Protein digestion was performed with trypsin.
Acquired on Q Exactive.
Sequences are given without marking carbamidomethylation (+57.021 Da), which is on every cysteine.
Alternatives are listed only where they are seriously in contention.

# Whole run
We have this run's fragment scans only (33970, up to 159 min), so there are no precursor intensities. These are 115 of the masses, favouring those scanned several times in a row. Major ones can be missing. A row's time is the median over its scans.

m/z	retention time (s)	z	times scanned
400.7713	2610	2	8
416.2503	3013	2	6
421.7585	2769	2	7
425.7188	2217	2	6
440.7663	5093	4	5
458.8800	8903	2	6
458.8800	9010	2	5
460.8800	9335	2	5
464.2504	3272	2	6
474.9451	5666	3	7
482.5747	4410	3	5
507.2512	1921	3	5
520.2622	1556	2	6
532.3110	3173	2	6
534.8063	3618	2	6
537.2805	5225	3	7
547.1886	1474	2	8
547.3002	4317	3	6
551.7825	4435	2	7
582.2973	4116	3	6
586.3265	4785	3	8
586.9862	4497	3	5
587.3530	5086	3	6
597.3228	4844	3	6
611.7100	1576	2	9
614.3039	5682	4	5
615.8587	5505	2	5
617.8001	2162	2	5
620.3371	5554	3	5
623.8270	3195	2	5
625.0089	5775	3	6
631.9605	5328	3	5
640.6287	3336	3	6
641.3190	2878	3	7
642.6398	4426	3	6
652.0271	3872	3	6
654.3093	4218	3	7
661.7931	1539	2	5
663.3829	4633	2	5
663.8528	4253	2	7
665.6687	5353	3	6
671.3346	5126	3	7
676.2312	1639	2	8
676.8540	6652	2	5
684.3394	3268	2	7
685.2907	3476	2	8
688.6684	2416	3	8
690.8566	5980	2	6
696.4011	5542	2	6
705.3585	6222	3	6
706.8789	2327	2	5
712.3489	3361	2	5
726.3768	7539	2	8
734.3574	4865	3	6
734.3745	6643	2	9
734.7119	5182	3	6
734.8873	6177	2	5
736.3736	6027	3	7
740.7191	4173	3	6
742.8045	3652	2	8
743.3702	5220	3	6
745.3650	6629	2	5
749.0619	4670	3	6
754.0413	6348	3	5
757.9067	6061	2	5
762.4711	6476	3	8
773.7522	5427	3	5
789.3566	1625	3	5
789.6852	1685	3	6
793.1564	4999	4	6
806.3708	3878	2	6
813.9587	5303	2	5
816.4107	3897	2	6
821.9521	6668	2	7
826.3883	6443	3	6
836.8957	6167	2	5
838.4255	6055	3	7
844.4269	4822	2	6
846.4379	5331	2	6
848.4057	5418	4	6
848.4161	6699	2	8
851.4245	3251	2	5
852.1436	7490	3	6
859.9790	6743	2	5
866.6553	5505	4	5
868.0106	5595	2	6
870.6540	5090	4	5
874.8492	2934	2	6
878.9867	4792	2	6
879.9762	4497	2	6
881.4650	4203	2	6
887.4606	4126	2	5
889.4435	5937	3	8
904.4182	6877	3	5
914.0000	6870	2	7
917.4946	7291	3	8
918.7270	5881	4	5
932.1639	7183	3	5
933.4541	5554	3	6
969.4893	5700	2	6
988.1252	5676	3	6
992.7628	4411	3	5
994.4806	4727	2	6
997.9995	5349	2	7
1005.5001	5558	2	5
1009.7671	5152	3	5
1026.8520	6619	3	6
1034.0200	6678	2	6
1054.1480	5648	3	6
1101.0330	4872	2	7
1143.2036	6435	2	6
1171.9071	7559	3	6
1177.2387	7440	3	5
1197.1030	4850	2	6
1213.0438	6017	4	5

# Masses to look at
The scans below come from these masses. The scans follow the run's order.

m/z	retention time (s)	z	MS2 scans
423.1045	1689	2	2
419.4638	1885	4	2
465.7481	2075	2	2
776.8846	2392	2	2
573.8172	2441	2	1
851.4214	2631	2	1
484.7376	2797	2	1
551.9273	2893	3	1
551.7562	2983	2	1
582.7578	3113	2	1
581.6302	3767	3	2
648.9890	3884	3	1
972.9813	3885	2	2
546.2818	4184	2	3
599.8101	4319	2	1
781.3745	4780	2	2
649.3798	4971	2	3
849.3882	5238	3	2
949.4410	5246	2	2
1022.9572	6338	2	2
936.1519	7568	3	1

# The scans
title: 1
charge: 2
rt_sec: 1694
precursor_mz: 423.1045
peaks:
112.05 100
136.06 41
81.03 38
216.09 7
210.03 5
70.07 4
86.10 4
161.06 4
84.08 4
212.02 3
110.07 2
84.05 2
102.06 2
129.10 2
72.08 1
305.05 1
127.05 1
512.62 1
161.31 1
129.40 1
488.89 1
First choice: no reliable match

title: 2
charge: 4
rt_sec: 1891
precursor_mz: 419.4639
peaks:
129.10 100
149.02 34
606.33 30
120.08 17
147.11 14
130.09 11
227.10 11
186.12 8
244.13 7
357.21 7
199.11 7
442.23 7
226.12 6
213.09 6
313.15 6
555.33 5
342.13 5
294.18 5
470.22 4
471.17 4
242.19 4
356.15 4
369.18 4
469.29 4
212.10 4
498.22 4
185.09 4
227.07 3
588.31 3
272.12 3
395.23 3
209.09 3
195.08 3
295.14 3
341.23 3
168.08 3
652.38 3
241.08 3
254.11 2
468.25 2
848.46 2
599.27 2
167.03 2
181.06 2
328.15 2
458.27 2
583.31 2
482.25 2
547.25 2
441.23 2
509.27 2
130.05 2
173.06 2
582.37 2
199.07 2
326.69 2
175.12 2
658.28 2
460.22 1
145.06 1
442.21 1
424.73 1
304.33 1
First choice: IKDPEEDGGKPNTFK
Chance of being right: 99%
Fragment annotation: {"120.08": "imm(F)", "129.10": "y1-H2O", "130.09": "y1-NH3", "147.11": "y1", "242.19": "b2", "294.18": "y2", "295.14": "int. PNT-H2O", "313.15": "int. PNT", "342.13": "int. DPE", "356.15": "int. PEE", "357.21": "b3", "395.23": "y3", "424.73": "y8^2", "460.22": "int. PNTF", "470.22": "int. KDPE", "471.17": "int. DPEE", "482.25": "y9^2", "509.27": "y4", "583.31": "b5", "588.31": "y5-H2O", "606.33": "y5", "848.46": "y8"}

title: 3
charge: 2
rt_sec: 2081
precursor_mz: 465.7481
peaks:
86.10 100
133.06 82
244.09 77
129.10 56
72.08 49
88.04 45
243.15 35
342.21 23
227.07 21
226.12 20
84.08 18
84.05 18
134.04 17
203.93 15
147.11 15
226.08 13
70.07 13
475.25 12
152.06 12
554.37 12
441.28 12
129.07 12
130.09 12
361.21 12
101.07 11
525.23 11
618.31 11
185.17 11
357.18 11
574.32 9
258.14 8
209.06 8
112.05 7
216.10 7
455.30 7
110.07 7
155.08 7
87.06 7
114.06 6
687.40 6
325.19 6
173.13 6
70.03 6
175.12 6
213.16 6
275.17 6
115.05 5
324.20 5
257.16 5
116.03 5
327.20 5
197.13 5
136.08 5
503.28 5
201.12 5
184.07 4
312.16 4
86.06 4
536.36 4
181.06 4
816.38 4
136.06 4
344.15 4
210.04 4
First choice: unknown

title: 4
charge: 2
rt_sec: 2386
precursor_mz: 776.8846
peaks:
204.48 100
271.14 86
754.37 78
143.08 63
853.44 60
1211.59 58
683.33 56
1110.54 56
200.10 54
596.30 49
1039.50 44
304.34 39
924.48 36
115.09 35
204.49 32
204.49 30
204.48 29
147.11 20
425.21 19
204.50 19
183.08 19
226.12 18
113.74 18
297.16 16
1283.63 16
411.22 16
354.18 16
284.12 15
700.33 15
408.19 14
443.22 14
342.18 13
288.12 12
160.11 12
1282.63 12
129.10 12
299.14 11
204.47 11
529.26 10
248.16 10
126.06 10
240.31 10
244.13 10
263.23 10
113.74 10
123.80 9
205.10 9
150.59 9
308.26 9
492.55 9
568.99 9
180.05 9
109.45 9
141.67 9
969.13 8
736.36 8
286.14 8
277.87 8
First choice: AAQATADAVASGQYTK
Chance of being right: 99%
Fragment annotation: {"115.09": "a2", "129.10": "y1-H2O", "143.08": "b2", "147.11": "y1", "200.10": "int. AQ", "226.12": "int. ATA-H2O", "244.13": "int. ATA", "248.16": "y2", "271.14": "b3", "286.14": "int. DAV", "288.12": "int. TAD", "342.18": "b4", "411.22": "y3", "425.21": "b5-H2O", "443.22": "b5", "596.30": "y5", "683.33": "y6", "700.33": "b8", "736.36": "y7-H2O", "754.37": "y7", "853.44": "y8", "924.48": "y9", "1039.50": "y10", "1110.54": "y11", "1211.59": "y12", "1282.63": "y13", "1283.63": "y13 isotope"}

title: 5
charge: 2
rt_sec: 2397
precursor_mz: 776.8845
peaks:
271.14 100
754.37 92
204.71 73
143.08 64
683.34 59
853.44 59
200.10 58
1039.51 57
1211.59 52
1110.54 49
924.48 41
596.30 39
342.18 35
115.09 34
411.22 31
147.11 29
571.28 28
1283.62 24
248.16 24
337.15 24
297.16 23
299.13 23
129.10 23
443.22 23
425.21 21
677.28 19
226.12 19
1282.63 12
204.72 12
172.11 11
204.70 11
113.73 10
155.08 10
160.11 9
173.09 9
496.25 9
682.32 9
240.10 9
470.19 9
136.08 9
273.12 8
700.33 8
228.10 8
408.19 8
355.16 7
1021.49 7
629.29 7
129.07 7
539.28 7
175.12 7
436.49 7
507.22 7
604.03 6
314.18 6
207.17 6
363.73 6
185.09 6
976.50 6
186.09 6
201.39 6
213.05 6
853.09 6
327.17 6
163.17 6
Same precursor as scan 4 and at about the same time. Recurring here: that scan's y6, y7, y8, y9, y10, y11, y12 and y13.
First choice: AAQATADAVASGQYTK
Chance of being right: 99%
Fragment annotation: {"115.09": "a2", "129.10": "y1-H2O", "136.08": "imm(Y)", "143.08": "b2", "147.11": "y1", "155.08": "int. AT-H2O", "172.11": "int. AQ-CO", "173.09": "int. AT", "186.09": "int. GQ", "200.10": "int. AQ", "248.16": "y2", "271.14": "b3", "273.12": "int. SGQ", "314.18": "a4", "342.18": "b4", "411.22": "y3", "425.21": "b5-H2O", "443.22": "b5", "496.25": "b6-H2O", "539.28": "y4", "596.30": "y5", "629.29": "b7", "682.32": "b8-H2O", "683.34": "y6", "700.33": "b8", "754.37": "y7", "853.44": "y8", "924.48": "y9", "1021.49": "y10-H2O", "1039.51": "y10", "1110.54": "y11", "1211.59": "y12", "1282.63": "y13"}

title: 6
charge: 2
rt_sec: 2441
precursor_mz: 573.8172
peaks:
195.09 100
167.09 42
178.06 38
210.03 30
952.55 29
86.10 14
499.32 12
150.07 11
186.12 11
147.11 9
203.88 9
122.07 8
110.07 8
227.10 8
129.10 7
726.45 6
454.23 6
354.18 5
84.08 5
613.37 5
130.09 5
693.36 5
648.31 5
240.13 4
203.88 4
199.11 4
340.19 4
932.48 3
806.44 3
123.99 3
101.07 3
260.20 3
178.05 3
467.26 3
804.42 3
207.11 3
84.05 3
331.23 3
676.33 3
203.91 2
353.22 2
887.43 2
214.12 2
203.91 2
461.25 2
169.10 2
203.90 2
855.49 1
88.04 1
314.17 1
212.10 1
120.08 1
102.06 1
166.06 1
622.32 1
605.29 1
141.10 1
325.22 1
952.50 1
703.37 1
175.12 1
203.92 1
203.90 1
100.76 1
First choice: GHPEINPAAIK
Chance of being right: 99%
Fragment annotation: {"84.05": "imm(E-H2O)", "84.08": "imm(K-NH3)", "86.10": "imm(L/I)", "102.06": "imm(E)", "110.07": "imm(H)", "129.10": "y1-H2O", "130.09": "y1-NH3", "141.10": "int. PA-CO", "147.11": "y1", "167.09": "a2", "169.10": "int. PA", "195.09": "b2", "199.11": "int. PE-CO", "212.10": "int. NP", "227.10": "int. PE", "240.13": "int. PAA", "260.20": "y2", "331.23": "y3", "340.19": "int. PEI", "353.22": "int. PAAI", "354.18": "int. NPAA", "454.23": "int. PEIN", "499.32": "y5", "613.37": "y6", "622.32": "int. PEINPA", "648.31": "b6", "726.45": "y7", "855.49": "y8", "887.43": "b9", "952.55": "y9"}

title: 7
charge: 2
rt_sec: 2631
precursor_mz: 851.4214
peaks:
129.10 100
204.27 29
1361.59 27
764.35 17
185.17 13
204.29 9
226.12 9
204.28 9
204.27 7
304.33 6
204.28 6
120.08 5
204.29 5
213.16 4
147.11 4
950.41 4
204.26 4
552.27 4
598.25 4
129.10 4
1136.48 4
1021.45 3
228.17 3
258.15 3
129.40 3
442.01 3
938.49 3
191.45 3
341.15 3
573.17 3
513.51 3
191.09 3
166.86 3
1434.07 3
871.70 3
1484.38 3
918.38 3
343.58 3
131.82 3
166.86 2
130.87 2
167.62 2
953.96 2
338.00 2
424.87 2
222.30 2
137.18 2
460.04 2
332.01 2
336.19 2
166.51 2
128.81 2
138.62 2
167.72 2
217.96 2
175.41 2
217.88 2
First choice: IVKPQDAGEPDEFEK
Chance of being right: 99%
Fragment annotation: {"120.08": "imm(F)", "129.10": "y1-H2O", "147.11": "y1", "185.17": "a2", "213.16": "b2", "258.15": "y2-H2O", "341.15": "int. PQD", "552.27": "y4", "598.25": "int. PQDAGE", "764.35": "y6", "938.49": "b9", "950.41": "y8", "1021.45": "y9", "1136.48": "y10", "1361.59": "y12"}

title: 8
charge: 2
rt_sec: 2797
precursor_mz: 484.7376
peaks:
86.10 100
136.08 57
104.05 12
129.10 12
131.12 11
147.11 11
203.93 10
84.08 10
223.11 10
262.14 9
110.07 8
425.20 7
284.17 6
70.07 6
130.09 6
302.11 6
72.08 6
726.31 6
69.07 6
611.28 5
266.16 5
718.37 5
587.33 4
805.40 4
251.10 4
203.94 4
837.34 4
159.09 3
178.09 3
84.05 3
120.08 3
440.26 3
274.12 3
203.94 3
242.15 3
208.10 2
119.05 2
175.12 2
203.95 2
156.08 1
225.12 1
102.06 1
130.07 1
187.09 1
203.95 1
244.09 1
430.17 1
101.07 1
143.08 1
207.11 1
First choice: YSMFGVHK
Chance of being right: 99%
Fragment annotation: {"72.08": "imm(V)", "84.08": "imm(K-NH3)", "104.05": "imm(M)", "110.07": "imm(H)", "120.08": "imm(F)", "129.10": "y1-H2O", "130.09": "y1-NH3", "136.08": "imm(Y)", "147.11": "y1", "223.11": "a2", "251.10": "b2", "266.16": "y2-H2O", "284.17": "y2", "440.26": "y4", "587.33": "y5", "718.37": "y6", "805.40": "y7"}

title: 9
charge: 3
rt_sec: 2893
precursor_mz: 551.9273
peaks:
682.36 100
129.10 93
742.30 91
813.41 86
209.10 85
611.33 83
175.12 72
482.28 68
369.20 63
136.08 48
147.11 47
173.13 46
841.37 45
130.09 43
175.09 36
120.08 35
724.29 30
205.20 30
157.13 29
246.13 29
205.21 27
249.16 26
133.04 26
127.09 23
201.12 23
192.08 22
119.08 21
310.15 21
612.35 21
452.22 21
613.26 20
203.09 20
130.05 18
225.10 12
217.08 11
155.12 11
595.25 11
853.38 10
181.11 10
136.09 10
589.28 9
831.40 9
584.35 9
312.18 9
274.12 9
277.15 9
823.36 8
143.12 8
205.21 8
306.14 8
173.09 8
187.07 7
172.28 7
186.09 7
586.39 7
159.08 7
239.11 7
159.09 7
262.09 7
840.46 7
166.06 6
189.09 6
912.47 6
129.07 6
First choice: AHTSSEEVMAELGHR
Chance of being right: 99%
Fragment annotation: {"175.09": "int. MA-CO", "175.12": "y1", "181.11": "a2", "189.09": "int. TS", "203.09": "int. MA", "209.10": "b2", "217.08": "int. SE", "239.11": "int. HT", "310.15": "b3", "312.18": "y2", "369.20": "y3", "482.28": "y4", "595.25": "b6-H2O", "611.33": "y5", "613.26": "b6", "682.36": "y6", "724.29": "b7-H2O", "742.30": "b7", "813.41": "y7", "823.36": "b8-H2O", "841.37": "b8", "912.47": "y8"}

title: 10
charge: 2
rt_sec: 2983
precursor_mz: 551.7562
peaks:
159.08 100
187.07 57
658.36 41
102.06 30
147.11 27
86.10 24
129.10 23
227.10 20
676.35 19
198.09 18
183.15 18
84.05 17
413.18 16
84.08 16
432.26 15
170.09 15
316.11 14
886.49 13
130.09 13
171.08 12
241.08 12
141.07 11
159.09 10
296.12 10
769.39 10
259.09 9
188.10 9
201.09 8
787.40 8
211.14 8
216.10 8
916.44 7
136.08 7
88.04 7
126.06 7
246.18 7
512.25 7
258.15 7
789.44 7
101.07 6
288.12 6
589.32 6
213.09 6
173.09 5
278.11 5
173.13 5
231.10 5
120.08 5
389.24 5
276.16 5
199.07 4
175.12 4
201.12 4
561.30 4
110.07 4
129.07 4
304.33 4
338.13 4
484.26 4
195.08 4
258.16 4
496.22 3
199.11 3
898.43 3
First choice: DAEEPEWVK
Chance of being right: 99%
Fragment annotation: {"84.05": "imm(E-H2O)", "84.08": "imm(K-NH3)", "88.04": "a1", "102.06": "imm(E)", "129.10": "y1-H2O", "130.09": "y1-NH3", "147.11": "y1", "159.08": "a2", "159.09": "imm(W)", "173.09": "int. AE-CO", "187.07": "b2", "199.11": "int. EP-CO", "201.09": "int. AE", "227.10": "int. EP", "231.10": "int. EE-CO", "241.08": "int. EE-H2O", "246.18": "y2", "259.09": "int. EE", "288.12": "a3", "316.11": "b3", "413.18": "int. PEW", "432.26": "y3", "512.25": "int. PEWV", "561.30": "y4", "658.36": "y5", "769.39": "y6-H2O", "787.40": "y6", "898.43": "y7-H2O", "916.44": "y7"}
Probable second peptide in the scan: QSPLSAELEK, charge 2, m/z 551.29; its peaks: b2 216.10, y2 276.16, y3 389.24, y5 589.32, y6 676.35, y7 789.44, y8 886.49

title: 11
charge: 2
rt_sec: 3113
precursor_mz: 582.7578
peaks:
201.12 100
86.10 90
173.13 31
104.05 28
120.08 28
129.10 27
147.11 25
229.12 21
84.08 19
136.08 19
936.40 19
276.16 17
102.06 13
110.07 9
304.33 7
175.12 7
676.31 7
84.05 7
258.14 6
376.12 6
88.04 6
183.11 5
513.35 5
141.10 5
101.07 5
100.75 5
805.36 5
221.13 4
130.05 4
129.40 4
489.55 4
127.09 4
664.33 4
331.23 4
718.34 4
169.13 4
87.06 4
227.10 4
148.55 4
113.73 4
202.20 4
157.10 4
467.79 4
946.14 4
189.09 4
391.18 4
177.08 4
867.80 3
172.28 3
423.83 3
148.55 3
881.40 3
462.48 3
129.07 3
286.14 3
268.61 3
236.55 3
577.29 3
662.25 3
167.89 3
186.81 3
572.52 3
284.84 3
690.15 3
First choice: DIMEDAVDEK
Chance of being right: 85%
Fragment annotation: {"84.05": "imm(E-H2O)", "84.08": "imm(K-NH3)", "86.10": "imm(L/I)", "88.04": "a1", "102.06": "imm(E)", "104.05": "imm(M)", "129.10": "y1-H2O", "147.11": "y1", "201.12": "a2", "229.12": "b2", "258.14": "y2-H2O", "276.16": "y2", "286.14": "int. DAV", "376.12": "int. MED", "391.18": "y3", "676.31": "y6", "805.36": "y7", "936.40": "y8"}

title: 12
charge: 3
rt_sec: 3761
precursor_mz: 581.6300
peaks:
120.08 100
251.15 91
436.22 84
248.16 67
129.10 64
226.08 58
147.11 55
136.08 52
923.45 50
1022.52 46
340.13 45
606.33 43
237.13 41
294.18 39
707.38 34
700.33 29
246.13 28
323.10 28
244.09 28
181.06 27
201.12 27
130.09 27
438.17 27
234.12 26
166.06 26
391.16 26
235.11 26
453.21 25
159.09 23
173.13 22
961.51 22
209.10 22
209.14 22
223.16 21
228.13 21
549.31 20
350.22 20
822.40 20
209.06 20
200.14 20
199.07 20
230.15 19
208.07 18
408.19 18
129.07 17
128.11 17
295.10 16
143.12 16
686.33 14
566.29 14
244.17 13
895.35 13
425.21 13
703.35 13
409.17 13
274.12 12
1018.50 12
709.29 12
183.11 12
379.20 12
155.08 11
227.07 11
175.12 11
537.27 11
First choice: ENNILHVTDTGIGMTK
Chance of being right: 99%
Fragment annotation: {"129.10": "y1-H2O", "130.09": "y1-NH3", "147.11": "y1", "226.08": "b2-H2O", "227.07": "b2-NH3", "228.13": "int. GIG", "230.15": "y2-H2O", "244.09": "b2", "248.16": "y2", "340.13": "b3-H2O", "350.22": "int. LHV", "379.20": "y3", "436.22": "y4", "453.21": "b4-H2O", "549.31": "y5", "566.29": "b5-H2O", "606.33": "y6", "703.35": "b6-H2O", "707.38": "y7", "822.40": "y8", "923.45": "y9", "1018.50": "b9-H2O", "1022.52": "y10"}

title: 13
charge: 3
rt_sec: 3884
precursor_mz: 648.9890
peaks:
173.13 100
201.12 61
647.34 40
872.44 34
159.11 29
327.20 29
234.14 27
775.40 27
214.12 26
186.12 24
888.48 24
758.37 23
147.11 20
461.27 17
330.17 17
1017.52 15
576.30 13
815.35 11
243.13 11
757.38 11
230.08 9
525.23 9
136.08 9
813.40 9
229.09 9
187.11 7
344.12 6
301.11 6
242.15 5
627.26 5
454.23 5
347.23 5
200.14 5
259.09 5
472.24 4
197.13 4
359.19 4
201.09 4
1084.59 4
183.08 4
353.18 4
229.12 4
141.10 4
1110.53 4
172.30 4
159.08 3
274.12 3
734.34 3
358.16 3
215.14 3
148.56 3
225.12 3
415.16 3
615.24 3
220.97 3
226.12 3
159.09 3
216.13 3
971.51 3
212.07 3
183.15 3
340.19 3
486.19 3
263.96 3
First choice: SLEAANNDLEIQADNLSK
Chance of being right: 99%
Fragment annotation: {"147.11": "y1", "173.13": "a2", "183.08": "int. EA-H2O", "201.09": "int. EA", "201.12": "b2", "215.14": "int. LE-CO", "216.13": "y2-H2O", "225.12": "int. LE-H2O", "229.09": "int. NN", "229.12": "int. DL", "230.08": "int. ND", "234.14": "y2", "242.15": "int. IQ", "243.13": "int. LE", "301.11": "int. ADN", "330.17": "b3", "344.12": "int. NND", "347.23": "y3", "358.16": "int. DLE", "415.16": "int. ANND", "454.23": "b5-H2O", "461.27": "y4", "472.24": "b5", "576.30": "y5", "647.34": "y6", "757.38": "y7-H2O", "758.37": "y7-NH3", "775.40": "y7", "815.35": "b8", "888.48": "y8", "1017.52": "y9"}

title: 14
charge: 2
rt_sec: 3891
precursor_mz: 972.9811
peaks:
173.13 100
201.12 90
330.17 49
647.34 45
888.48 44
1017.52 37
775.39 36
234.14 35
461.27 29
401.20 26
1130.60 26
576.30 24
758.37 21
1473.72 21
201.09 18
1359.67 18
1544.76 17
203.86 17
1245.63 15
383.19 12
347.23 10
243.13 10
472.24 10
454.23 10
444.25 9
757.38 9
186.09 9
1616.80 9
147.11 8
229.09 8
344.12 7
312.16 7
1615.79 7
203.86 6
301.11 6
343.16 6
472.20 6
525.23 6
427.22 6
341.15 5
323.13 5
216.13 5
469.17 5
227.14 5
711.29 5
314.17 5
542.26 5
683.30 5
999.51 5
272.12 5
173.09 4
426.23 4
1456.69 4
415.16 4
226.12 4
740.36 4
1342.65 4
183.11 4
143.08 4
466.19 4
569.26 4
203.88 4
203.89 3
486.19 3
Same neutral mass as scan 13, in a different charge state and at about the same time. Shared peaks include that scan's y2, y3, y4, y5, y6, y7, y8 and y9.
First choice: SLEAANNDLEIQADNLSK
Chance of being right: 99%
Fragment annotation: {"143.08": "int. AA", "147.11": "y1", "173.09": "int. EA-CO", "173.13": "a2", "183.11": "b2-H2O", "186.09": "int. AN", "201.09": "int. EA", "201.12": "b2", "216.13": "y2-H2O", "229.09": "int. NN", "234.14": "y2", "243.13": "int. LE", "272.12": "int. EAA", "301.11": "int. ADN", "312.16": "b3-H2O", "314.17": "int. LEA", "330.17": "b3", "343.16": "int. NDL", "344.12": "int. NND", "347.23": "y3", "383.19": "b4-H2O", "401.20": "b4", "415.16": "int. ANND", "444.25": "y4-NH3", "454.23": "b5-H2O", "461.27": "y4", "472.20": "int. NDLE", "472.24": "b5", "569.26": "b6-NH3", "576.30": "y5", "647.34": "y6", "683.30": "b7-NH3", "757.38": "y7-H2O", "758.37": "y7-NH3", "775.39": "y7", "888.48": "y8", "999.51": "y9-H2O", "1017.52": "y9", "1130.60": "y10", "1245.63": "y11", "1342.65": "y12-NH3", "1359.67": "y12", "1456.69": "y13-NH3", "1473.72": "y13", "1544.76": "y14", "1615.79": "y15", "1616.80": "y15 isotope"}

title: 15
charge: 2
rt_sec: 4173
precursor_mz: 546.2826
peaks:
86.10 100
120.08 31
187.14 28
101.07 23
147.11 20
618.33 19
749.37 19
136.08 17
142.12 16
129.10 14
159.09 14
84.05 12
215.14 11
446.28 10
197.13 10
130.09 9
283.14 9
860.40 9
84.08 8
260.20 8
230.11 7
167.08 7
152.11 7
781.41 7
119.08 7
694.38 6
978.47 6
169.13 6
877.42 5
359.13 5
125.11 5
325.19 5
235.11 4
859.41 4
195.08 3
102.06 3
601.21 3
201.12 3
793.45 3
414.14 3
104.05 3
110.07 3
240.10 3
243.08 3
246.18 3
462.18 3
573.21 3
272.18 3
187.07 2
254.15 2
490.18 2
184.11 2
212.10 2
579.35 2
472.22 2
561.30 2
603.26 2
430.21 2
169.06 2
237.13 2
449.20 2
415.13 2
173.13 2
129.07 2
First choice: LTQMGDWLK
Chance of being right: 99%
Fragment annotation: {"84.05": "imm(Q-NH3)", "84.08": "imm(K-NH3)", "86.10": "imm(L/I)", "101.07": "imm(Q)", "104.05": "imm(M)", "129.10": "y1-H2O", "130.09": "y1-NH3", "147.11": "y1", "159.09": "imm(W)", "187.14": "a2", "197.13": "b2-H2O", "212.10": "int. TQ-H2O", "215.14": "b2", "230.11": "int. TQ", "260.20": "y2", "325.19": "b3-H2O", "359.13": "int. GDW", "430.21": "y7-H2O^2", "446.28": "y3", "472.22": "int. GDWL", "490.18": "int. MGDW", "561.30": "y4", "618.33": "y5", "749.37": "y6", "859.41": "y7-H2O", "860.40": "y7-NH3", "877.42": "y7", "978.47": "y8"}

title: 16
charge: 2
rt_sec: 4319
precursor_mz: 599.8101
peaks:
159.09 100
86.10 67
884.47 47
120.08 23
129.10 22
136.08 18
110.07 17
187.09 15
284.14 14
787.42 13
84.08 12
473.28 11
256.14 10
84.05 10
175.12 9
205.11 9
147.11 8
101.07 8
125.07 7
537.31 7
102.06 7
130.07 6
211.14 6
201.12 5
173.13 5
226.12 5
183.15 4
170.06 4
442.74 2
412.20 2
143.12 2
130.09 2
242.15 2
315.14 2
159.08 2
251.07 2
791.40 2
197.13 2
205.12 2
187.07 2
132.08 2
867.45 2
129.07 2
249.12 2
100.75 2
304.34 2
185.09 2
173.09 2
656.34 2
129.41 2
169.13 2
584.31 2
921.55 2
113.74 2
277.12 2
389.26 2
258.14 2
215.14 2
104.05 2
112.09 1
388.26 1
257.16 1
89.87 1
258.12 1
First choice: GAWPWQAQVR
Chance of being right: 98%
Fragment annotation: {"84.05": "imm(Q-NH3)", "101.07": "a2", "112.09": "imm(R-NH3)", "129.07": "b2", "159.09": "imm(W)", "175.12": "y1", "257.16": "y2-NH3", "315.14": "b3", "412.20": "b4", "442.74": "y7^2", "473.28": "y4", "584.31": "y5-NH3", "787.42": "y6", "867.45": "y7-NH3", "884.47": "y7"}

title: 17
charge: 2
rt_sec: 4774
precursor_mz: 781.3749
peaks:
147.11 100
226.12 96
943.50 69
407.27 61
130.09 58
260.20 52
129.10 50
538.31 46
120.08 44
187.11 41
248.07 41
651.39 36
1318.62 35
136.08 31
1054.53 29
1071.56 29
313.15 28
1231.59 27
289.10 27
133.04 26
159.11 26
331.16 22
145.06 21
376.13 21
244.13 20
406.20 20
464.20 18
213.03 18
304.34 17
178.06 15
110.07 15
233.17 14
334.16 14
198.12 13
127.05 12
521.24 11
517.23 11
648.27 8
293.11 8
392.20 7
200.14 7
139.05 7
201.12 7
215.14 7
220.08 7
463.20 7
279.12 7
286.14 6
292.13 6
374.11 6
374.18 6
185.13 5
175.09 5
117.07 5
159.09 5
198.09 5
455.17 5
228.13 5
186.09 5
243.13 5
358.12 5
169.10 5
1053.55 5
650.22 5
First choice: GSVSCQYELMFIK
Chance of being right: 99%
Fragment annotation: {"117.07": "a2", "120.08": "imm(F)", "127.05": "b2-H2O", "129.10": "y1-H2O", "130.09": "y1-NH3", "133.04": "imm(C(cam))", "136.08": "imm(Y)", "145.06": "b2", "147.11": "y1", "159.11": "int. SV-CO", "169.10": "int. SV-H2O", "187.11": "int. SV", "215.14": "int. EL-CO", "220.08": "int. SC-CO", "226.12": "b3-H2O", "243.13": "int. EL", "244.13": "b3", "248.07": "int. SC", "260.20": "y2", "279.12": "int. MF", "289.10": "int. CQ", "292.13": "int. QY", "293.11": "int. YE", "313.15": "b4-H2O", "331.16": "b4", "358.12": "int. SCQ-H2O", "374.18": "int. ELM", "376.13": "int. SCQ", "392.20": "int. LMF", "406.20": "int. YEL", "407.27": "y3", "521.24": "int. ELMF", "538.31": "y4", "651.39": "y5", "943.50": "y7", "1053.55": "y8-H2O", "1054.53": "y8-NH3", "1071.56": "y8", "1231.59": "y9", "1318.62": "y10"}

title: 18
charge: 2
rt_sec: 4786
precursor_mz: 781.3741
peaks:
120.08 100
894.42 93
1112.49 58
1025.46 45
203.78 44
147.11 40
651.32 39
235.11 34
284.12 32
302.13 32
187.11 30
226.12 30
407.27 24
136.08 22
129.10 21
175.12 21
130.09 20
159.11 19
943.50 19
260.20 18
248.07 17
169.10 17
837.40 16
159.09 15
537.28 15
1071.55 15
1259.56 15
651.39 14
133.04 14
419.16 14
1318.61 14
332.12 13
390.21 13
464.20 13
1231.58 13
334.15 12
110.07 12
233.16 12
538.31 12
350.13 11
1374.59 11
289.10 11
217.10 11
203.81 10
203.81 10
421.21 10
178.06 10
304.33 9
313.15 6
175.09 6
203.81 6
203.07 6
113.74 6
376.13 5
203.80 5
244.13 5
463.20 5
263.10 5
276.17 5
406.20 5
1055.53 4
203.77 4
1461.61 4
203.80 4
The same precursor as scan 17 and at about the same time. Shared peaks include scan 17's y2, y3, y4, y5, y7, y8, y9 and y10.
First choice: GSVSCQYELMFIK
Chance of being right: 99%
Fragment annotation: {"120.08": "imm(F)", "129.10": "y1-H2O", "130.09": "y1-NH3", "133.04": "imm(C(cam))", "136.08": "imm(Y)", "147.11": "y1", "226.12": "b3-H2O", "244.13": "b3", "260.20": "y2", "313.15": "b4-H2O", "376.13": "int. SCQ", "406.20": "int. YEL", "407.27": "y3", "538.31": "y4", "651.39": "y5", "943.50": "y7", "1071.55": "y8", "1231.58": "y9", "1318.61": "y10"}

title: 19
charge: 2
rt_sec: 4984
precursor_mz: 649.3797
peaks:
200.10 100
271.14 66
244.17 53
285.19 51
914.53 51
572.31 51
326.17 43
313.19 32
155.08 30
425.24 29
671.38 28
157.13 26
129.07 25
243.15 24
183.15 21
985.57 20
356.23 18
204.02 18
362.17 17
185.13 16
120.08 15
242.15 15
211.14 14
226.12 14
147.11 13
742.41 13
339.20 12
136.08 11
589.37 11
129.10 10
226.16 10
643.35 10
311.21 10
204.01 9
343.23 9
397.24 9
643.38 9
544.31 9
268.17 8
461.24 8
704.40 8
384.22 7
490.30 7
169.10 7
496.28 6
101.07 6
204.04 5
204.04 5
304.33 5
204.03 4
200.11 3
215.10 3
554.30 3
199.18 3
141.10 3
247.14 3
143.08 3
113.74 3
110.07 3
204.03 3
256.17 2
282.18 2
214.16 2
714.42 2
First choice: AGAIAPIDVFVPK
Chance of being right: 99%
Fragment annotation: {"101.07": "a2", "120.08": "imm(F)", "129.07": "b2", "129.10": "y1-H2O", "147.11": "y1", "200.10": "b3", "226.16": "y2-H2O", "242.15": "int. GAI", "244.17": "y2", "256.17": "int. AIA", "282.18": "int. IAP", "285.19": "a4", "313.19": "b4", "326.17": "int. PID", "343.23": "y3", "356.23": "a5", "362.17": "int. DVF", "384.22": "b5", "425.24": "int. PIDV", "461.24": "int. DVFV", "490.30": "y4", "572.31": "int. PIDVF", "589.37": "y5", "671.38": "int. PIDVFV", "704.40": "y6", "914.53": "y8", "985.57": "y9"}

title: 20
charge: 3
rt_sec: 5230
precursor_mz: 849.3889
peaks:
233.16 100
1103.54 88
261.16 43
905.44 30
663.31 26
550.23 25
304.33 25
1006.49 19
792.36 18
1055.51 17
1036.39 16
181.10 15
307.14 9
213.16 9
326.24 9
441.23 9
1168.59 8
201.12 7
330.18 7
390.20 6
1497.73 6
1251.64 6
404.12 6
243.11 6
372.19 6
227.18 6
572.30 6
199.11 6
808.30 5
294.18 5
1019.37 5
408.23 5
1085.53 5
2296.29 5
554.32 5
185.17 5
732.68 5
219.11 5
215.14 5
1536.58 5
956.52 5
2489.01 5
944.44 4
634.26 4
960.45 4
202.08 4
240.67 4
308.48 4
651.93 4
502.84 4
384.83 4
First choice: FIFGGCQGNSNNFPTLELCQDK
Chance of being right: 90%
Fragment annotation: {"181.10": "int. PT-H2O", "199.11": "int. PT", "202.08": "int. NS", "215.14": "int. TL", "233.16": "a2", "261.16": "b2", "372.19": "y3-H2O", "390.20": "y3", "404.12": "int. CQD", "408.23": "b3", "441.23": "int. PTLE", "550.23": "y4", "554.32": "int. PTLEL", "663.31": "y5", "792.36": "y6", "905.44": "y7", "1006.49": "y8", "1085.53": "y9-H2O", "1103.54": "y9"}

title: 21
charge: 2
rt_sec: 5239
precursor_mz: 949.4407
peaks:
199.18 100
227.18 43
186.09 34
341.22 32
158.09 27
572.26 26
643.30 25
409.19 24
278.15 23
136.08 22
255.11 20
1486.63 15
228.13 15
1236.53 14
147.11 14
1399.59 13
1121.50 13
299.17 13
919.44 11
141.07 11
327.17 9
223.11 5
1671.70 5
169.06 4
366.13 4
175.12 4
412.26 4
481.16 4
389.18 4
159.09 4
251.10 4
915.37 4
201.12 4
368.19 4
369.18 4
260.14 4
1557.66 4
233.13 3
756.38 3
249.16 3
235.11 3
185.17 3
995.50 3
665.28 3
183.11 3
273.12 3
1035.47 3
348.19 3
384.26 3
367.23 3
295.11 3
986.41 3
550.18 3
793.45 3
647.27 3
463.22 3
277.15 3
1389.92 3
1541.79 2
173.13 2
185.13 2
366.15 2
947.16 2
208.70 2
First choice: LINASYDADYLAYM(+15.99)MK
Chance of being right: 98%
Fragment annotation: {"136.08": "imm(Y)", "147.11": "y1", "158.09": "int. NA-CO", "185.13": "int. LA", "186.09": "int. NA", "199.18": "a2", "223.11": "int. SY-CO", "227.18": "b2", "228.13": "int. IN", "235.11": "int. AY", "249.16": "int. YL-CO", "251.10": "int. SY", "255.11": "int. NAS-H2O", "260.14": "y2-H2O", "273.12": "int. NAS", "277.15": "int. YL", "278.15": "y2", "299.17": "int. INA", "341.22": "b3", "348.19": "int. YLA", "366.13": "int. SYD", "384.26": "a4", "412.26": "b4", "463.22": "int. ADYL", "1121.50": "y9", "1236.53": "y10", "1399.59": "y11", "1486.63": "y12", "1557.66": "y13", "1671.70": "y14"}

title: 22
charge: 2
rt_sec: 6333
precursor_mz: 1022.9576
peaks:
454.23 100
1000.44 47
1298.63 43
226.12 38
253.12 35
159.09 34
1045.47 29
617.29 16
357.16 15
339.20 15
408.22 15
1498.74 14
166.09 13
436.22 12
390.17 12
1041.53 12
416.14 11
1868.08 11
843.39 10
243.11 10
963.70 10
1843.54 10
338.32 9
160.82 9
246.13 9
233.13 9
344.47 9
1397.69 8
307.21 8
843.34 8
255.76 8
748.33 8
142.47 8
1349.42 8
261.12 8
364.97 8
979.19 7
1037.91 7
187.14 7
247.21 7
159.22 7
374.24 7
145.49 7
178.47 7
First choice: unknown

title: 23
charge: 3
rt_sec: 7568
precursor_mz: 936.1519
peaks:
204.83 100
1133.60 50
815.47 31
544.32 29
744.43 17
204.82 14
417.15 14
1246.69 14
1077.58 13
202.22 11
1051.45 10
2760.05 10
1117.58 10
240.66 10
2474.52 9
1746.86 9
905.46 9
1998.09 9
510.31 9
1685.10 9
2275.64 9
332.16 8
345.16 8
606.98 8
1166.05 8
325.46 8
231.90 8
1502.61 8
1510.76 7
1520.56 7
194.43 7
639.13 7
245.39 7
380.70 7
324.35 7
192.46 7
First choice: CGQAVSVSDFPLWLLGNFATVQQVR(+14.02)
Chance of being right: 35%
Fragment annotation: {"417.15": "b4", "510.31": "int. PLWL", "544.32": "y4", "744.43": "y6", "815.47": "y7", "1051.45": "b10", "1133.60": "y10", "1246.69": "y11"}

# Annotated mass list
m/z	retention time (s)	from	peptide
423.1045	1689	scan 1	unknown
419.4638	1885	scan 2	IKDPEEDGGKPNTFK
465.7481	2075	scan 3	unknown
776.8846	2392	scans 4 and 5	AAQATADAVASGQYTK
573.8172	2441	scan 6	GHPEINPAAIK
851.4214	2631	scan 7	IVKPQDAGEPDEFEK
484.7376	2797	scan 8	YSMFGVHK
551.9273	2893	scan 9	AHTSSEEVMAELGHR
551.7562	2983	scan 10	DAEEPEWVK
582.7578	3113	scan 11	DIMEDAVDEK
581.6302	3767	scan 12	ENNILHVTDTGIGMTK
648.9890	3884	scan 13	SLEAANNDLEIQADNLSK
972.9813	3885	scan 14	SLEAANNDLEIQADNLSK
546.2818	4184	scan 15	LTQMGDWLK
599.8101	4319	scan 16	GAWPWQAQVR
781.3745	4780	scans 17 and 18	GSVSCQYELMFIK
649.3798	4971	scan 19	AGAIAPIDVFVPK
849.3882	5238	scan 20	FIFGGCQGNSNNFPTLELCQDK
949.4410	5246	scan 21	LINASYDADYLAYM(+15.99)MK
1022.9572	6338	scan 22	unknown
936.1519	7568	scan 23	CGQAVSVSDFPLWLLGNFATVQQVR(+14.02) (only a guess)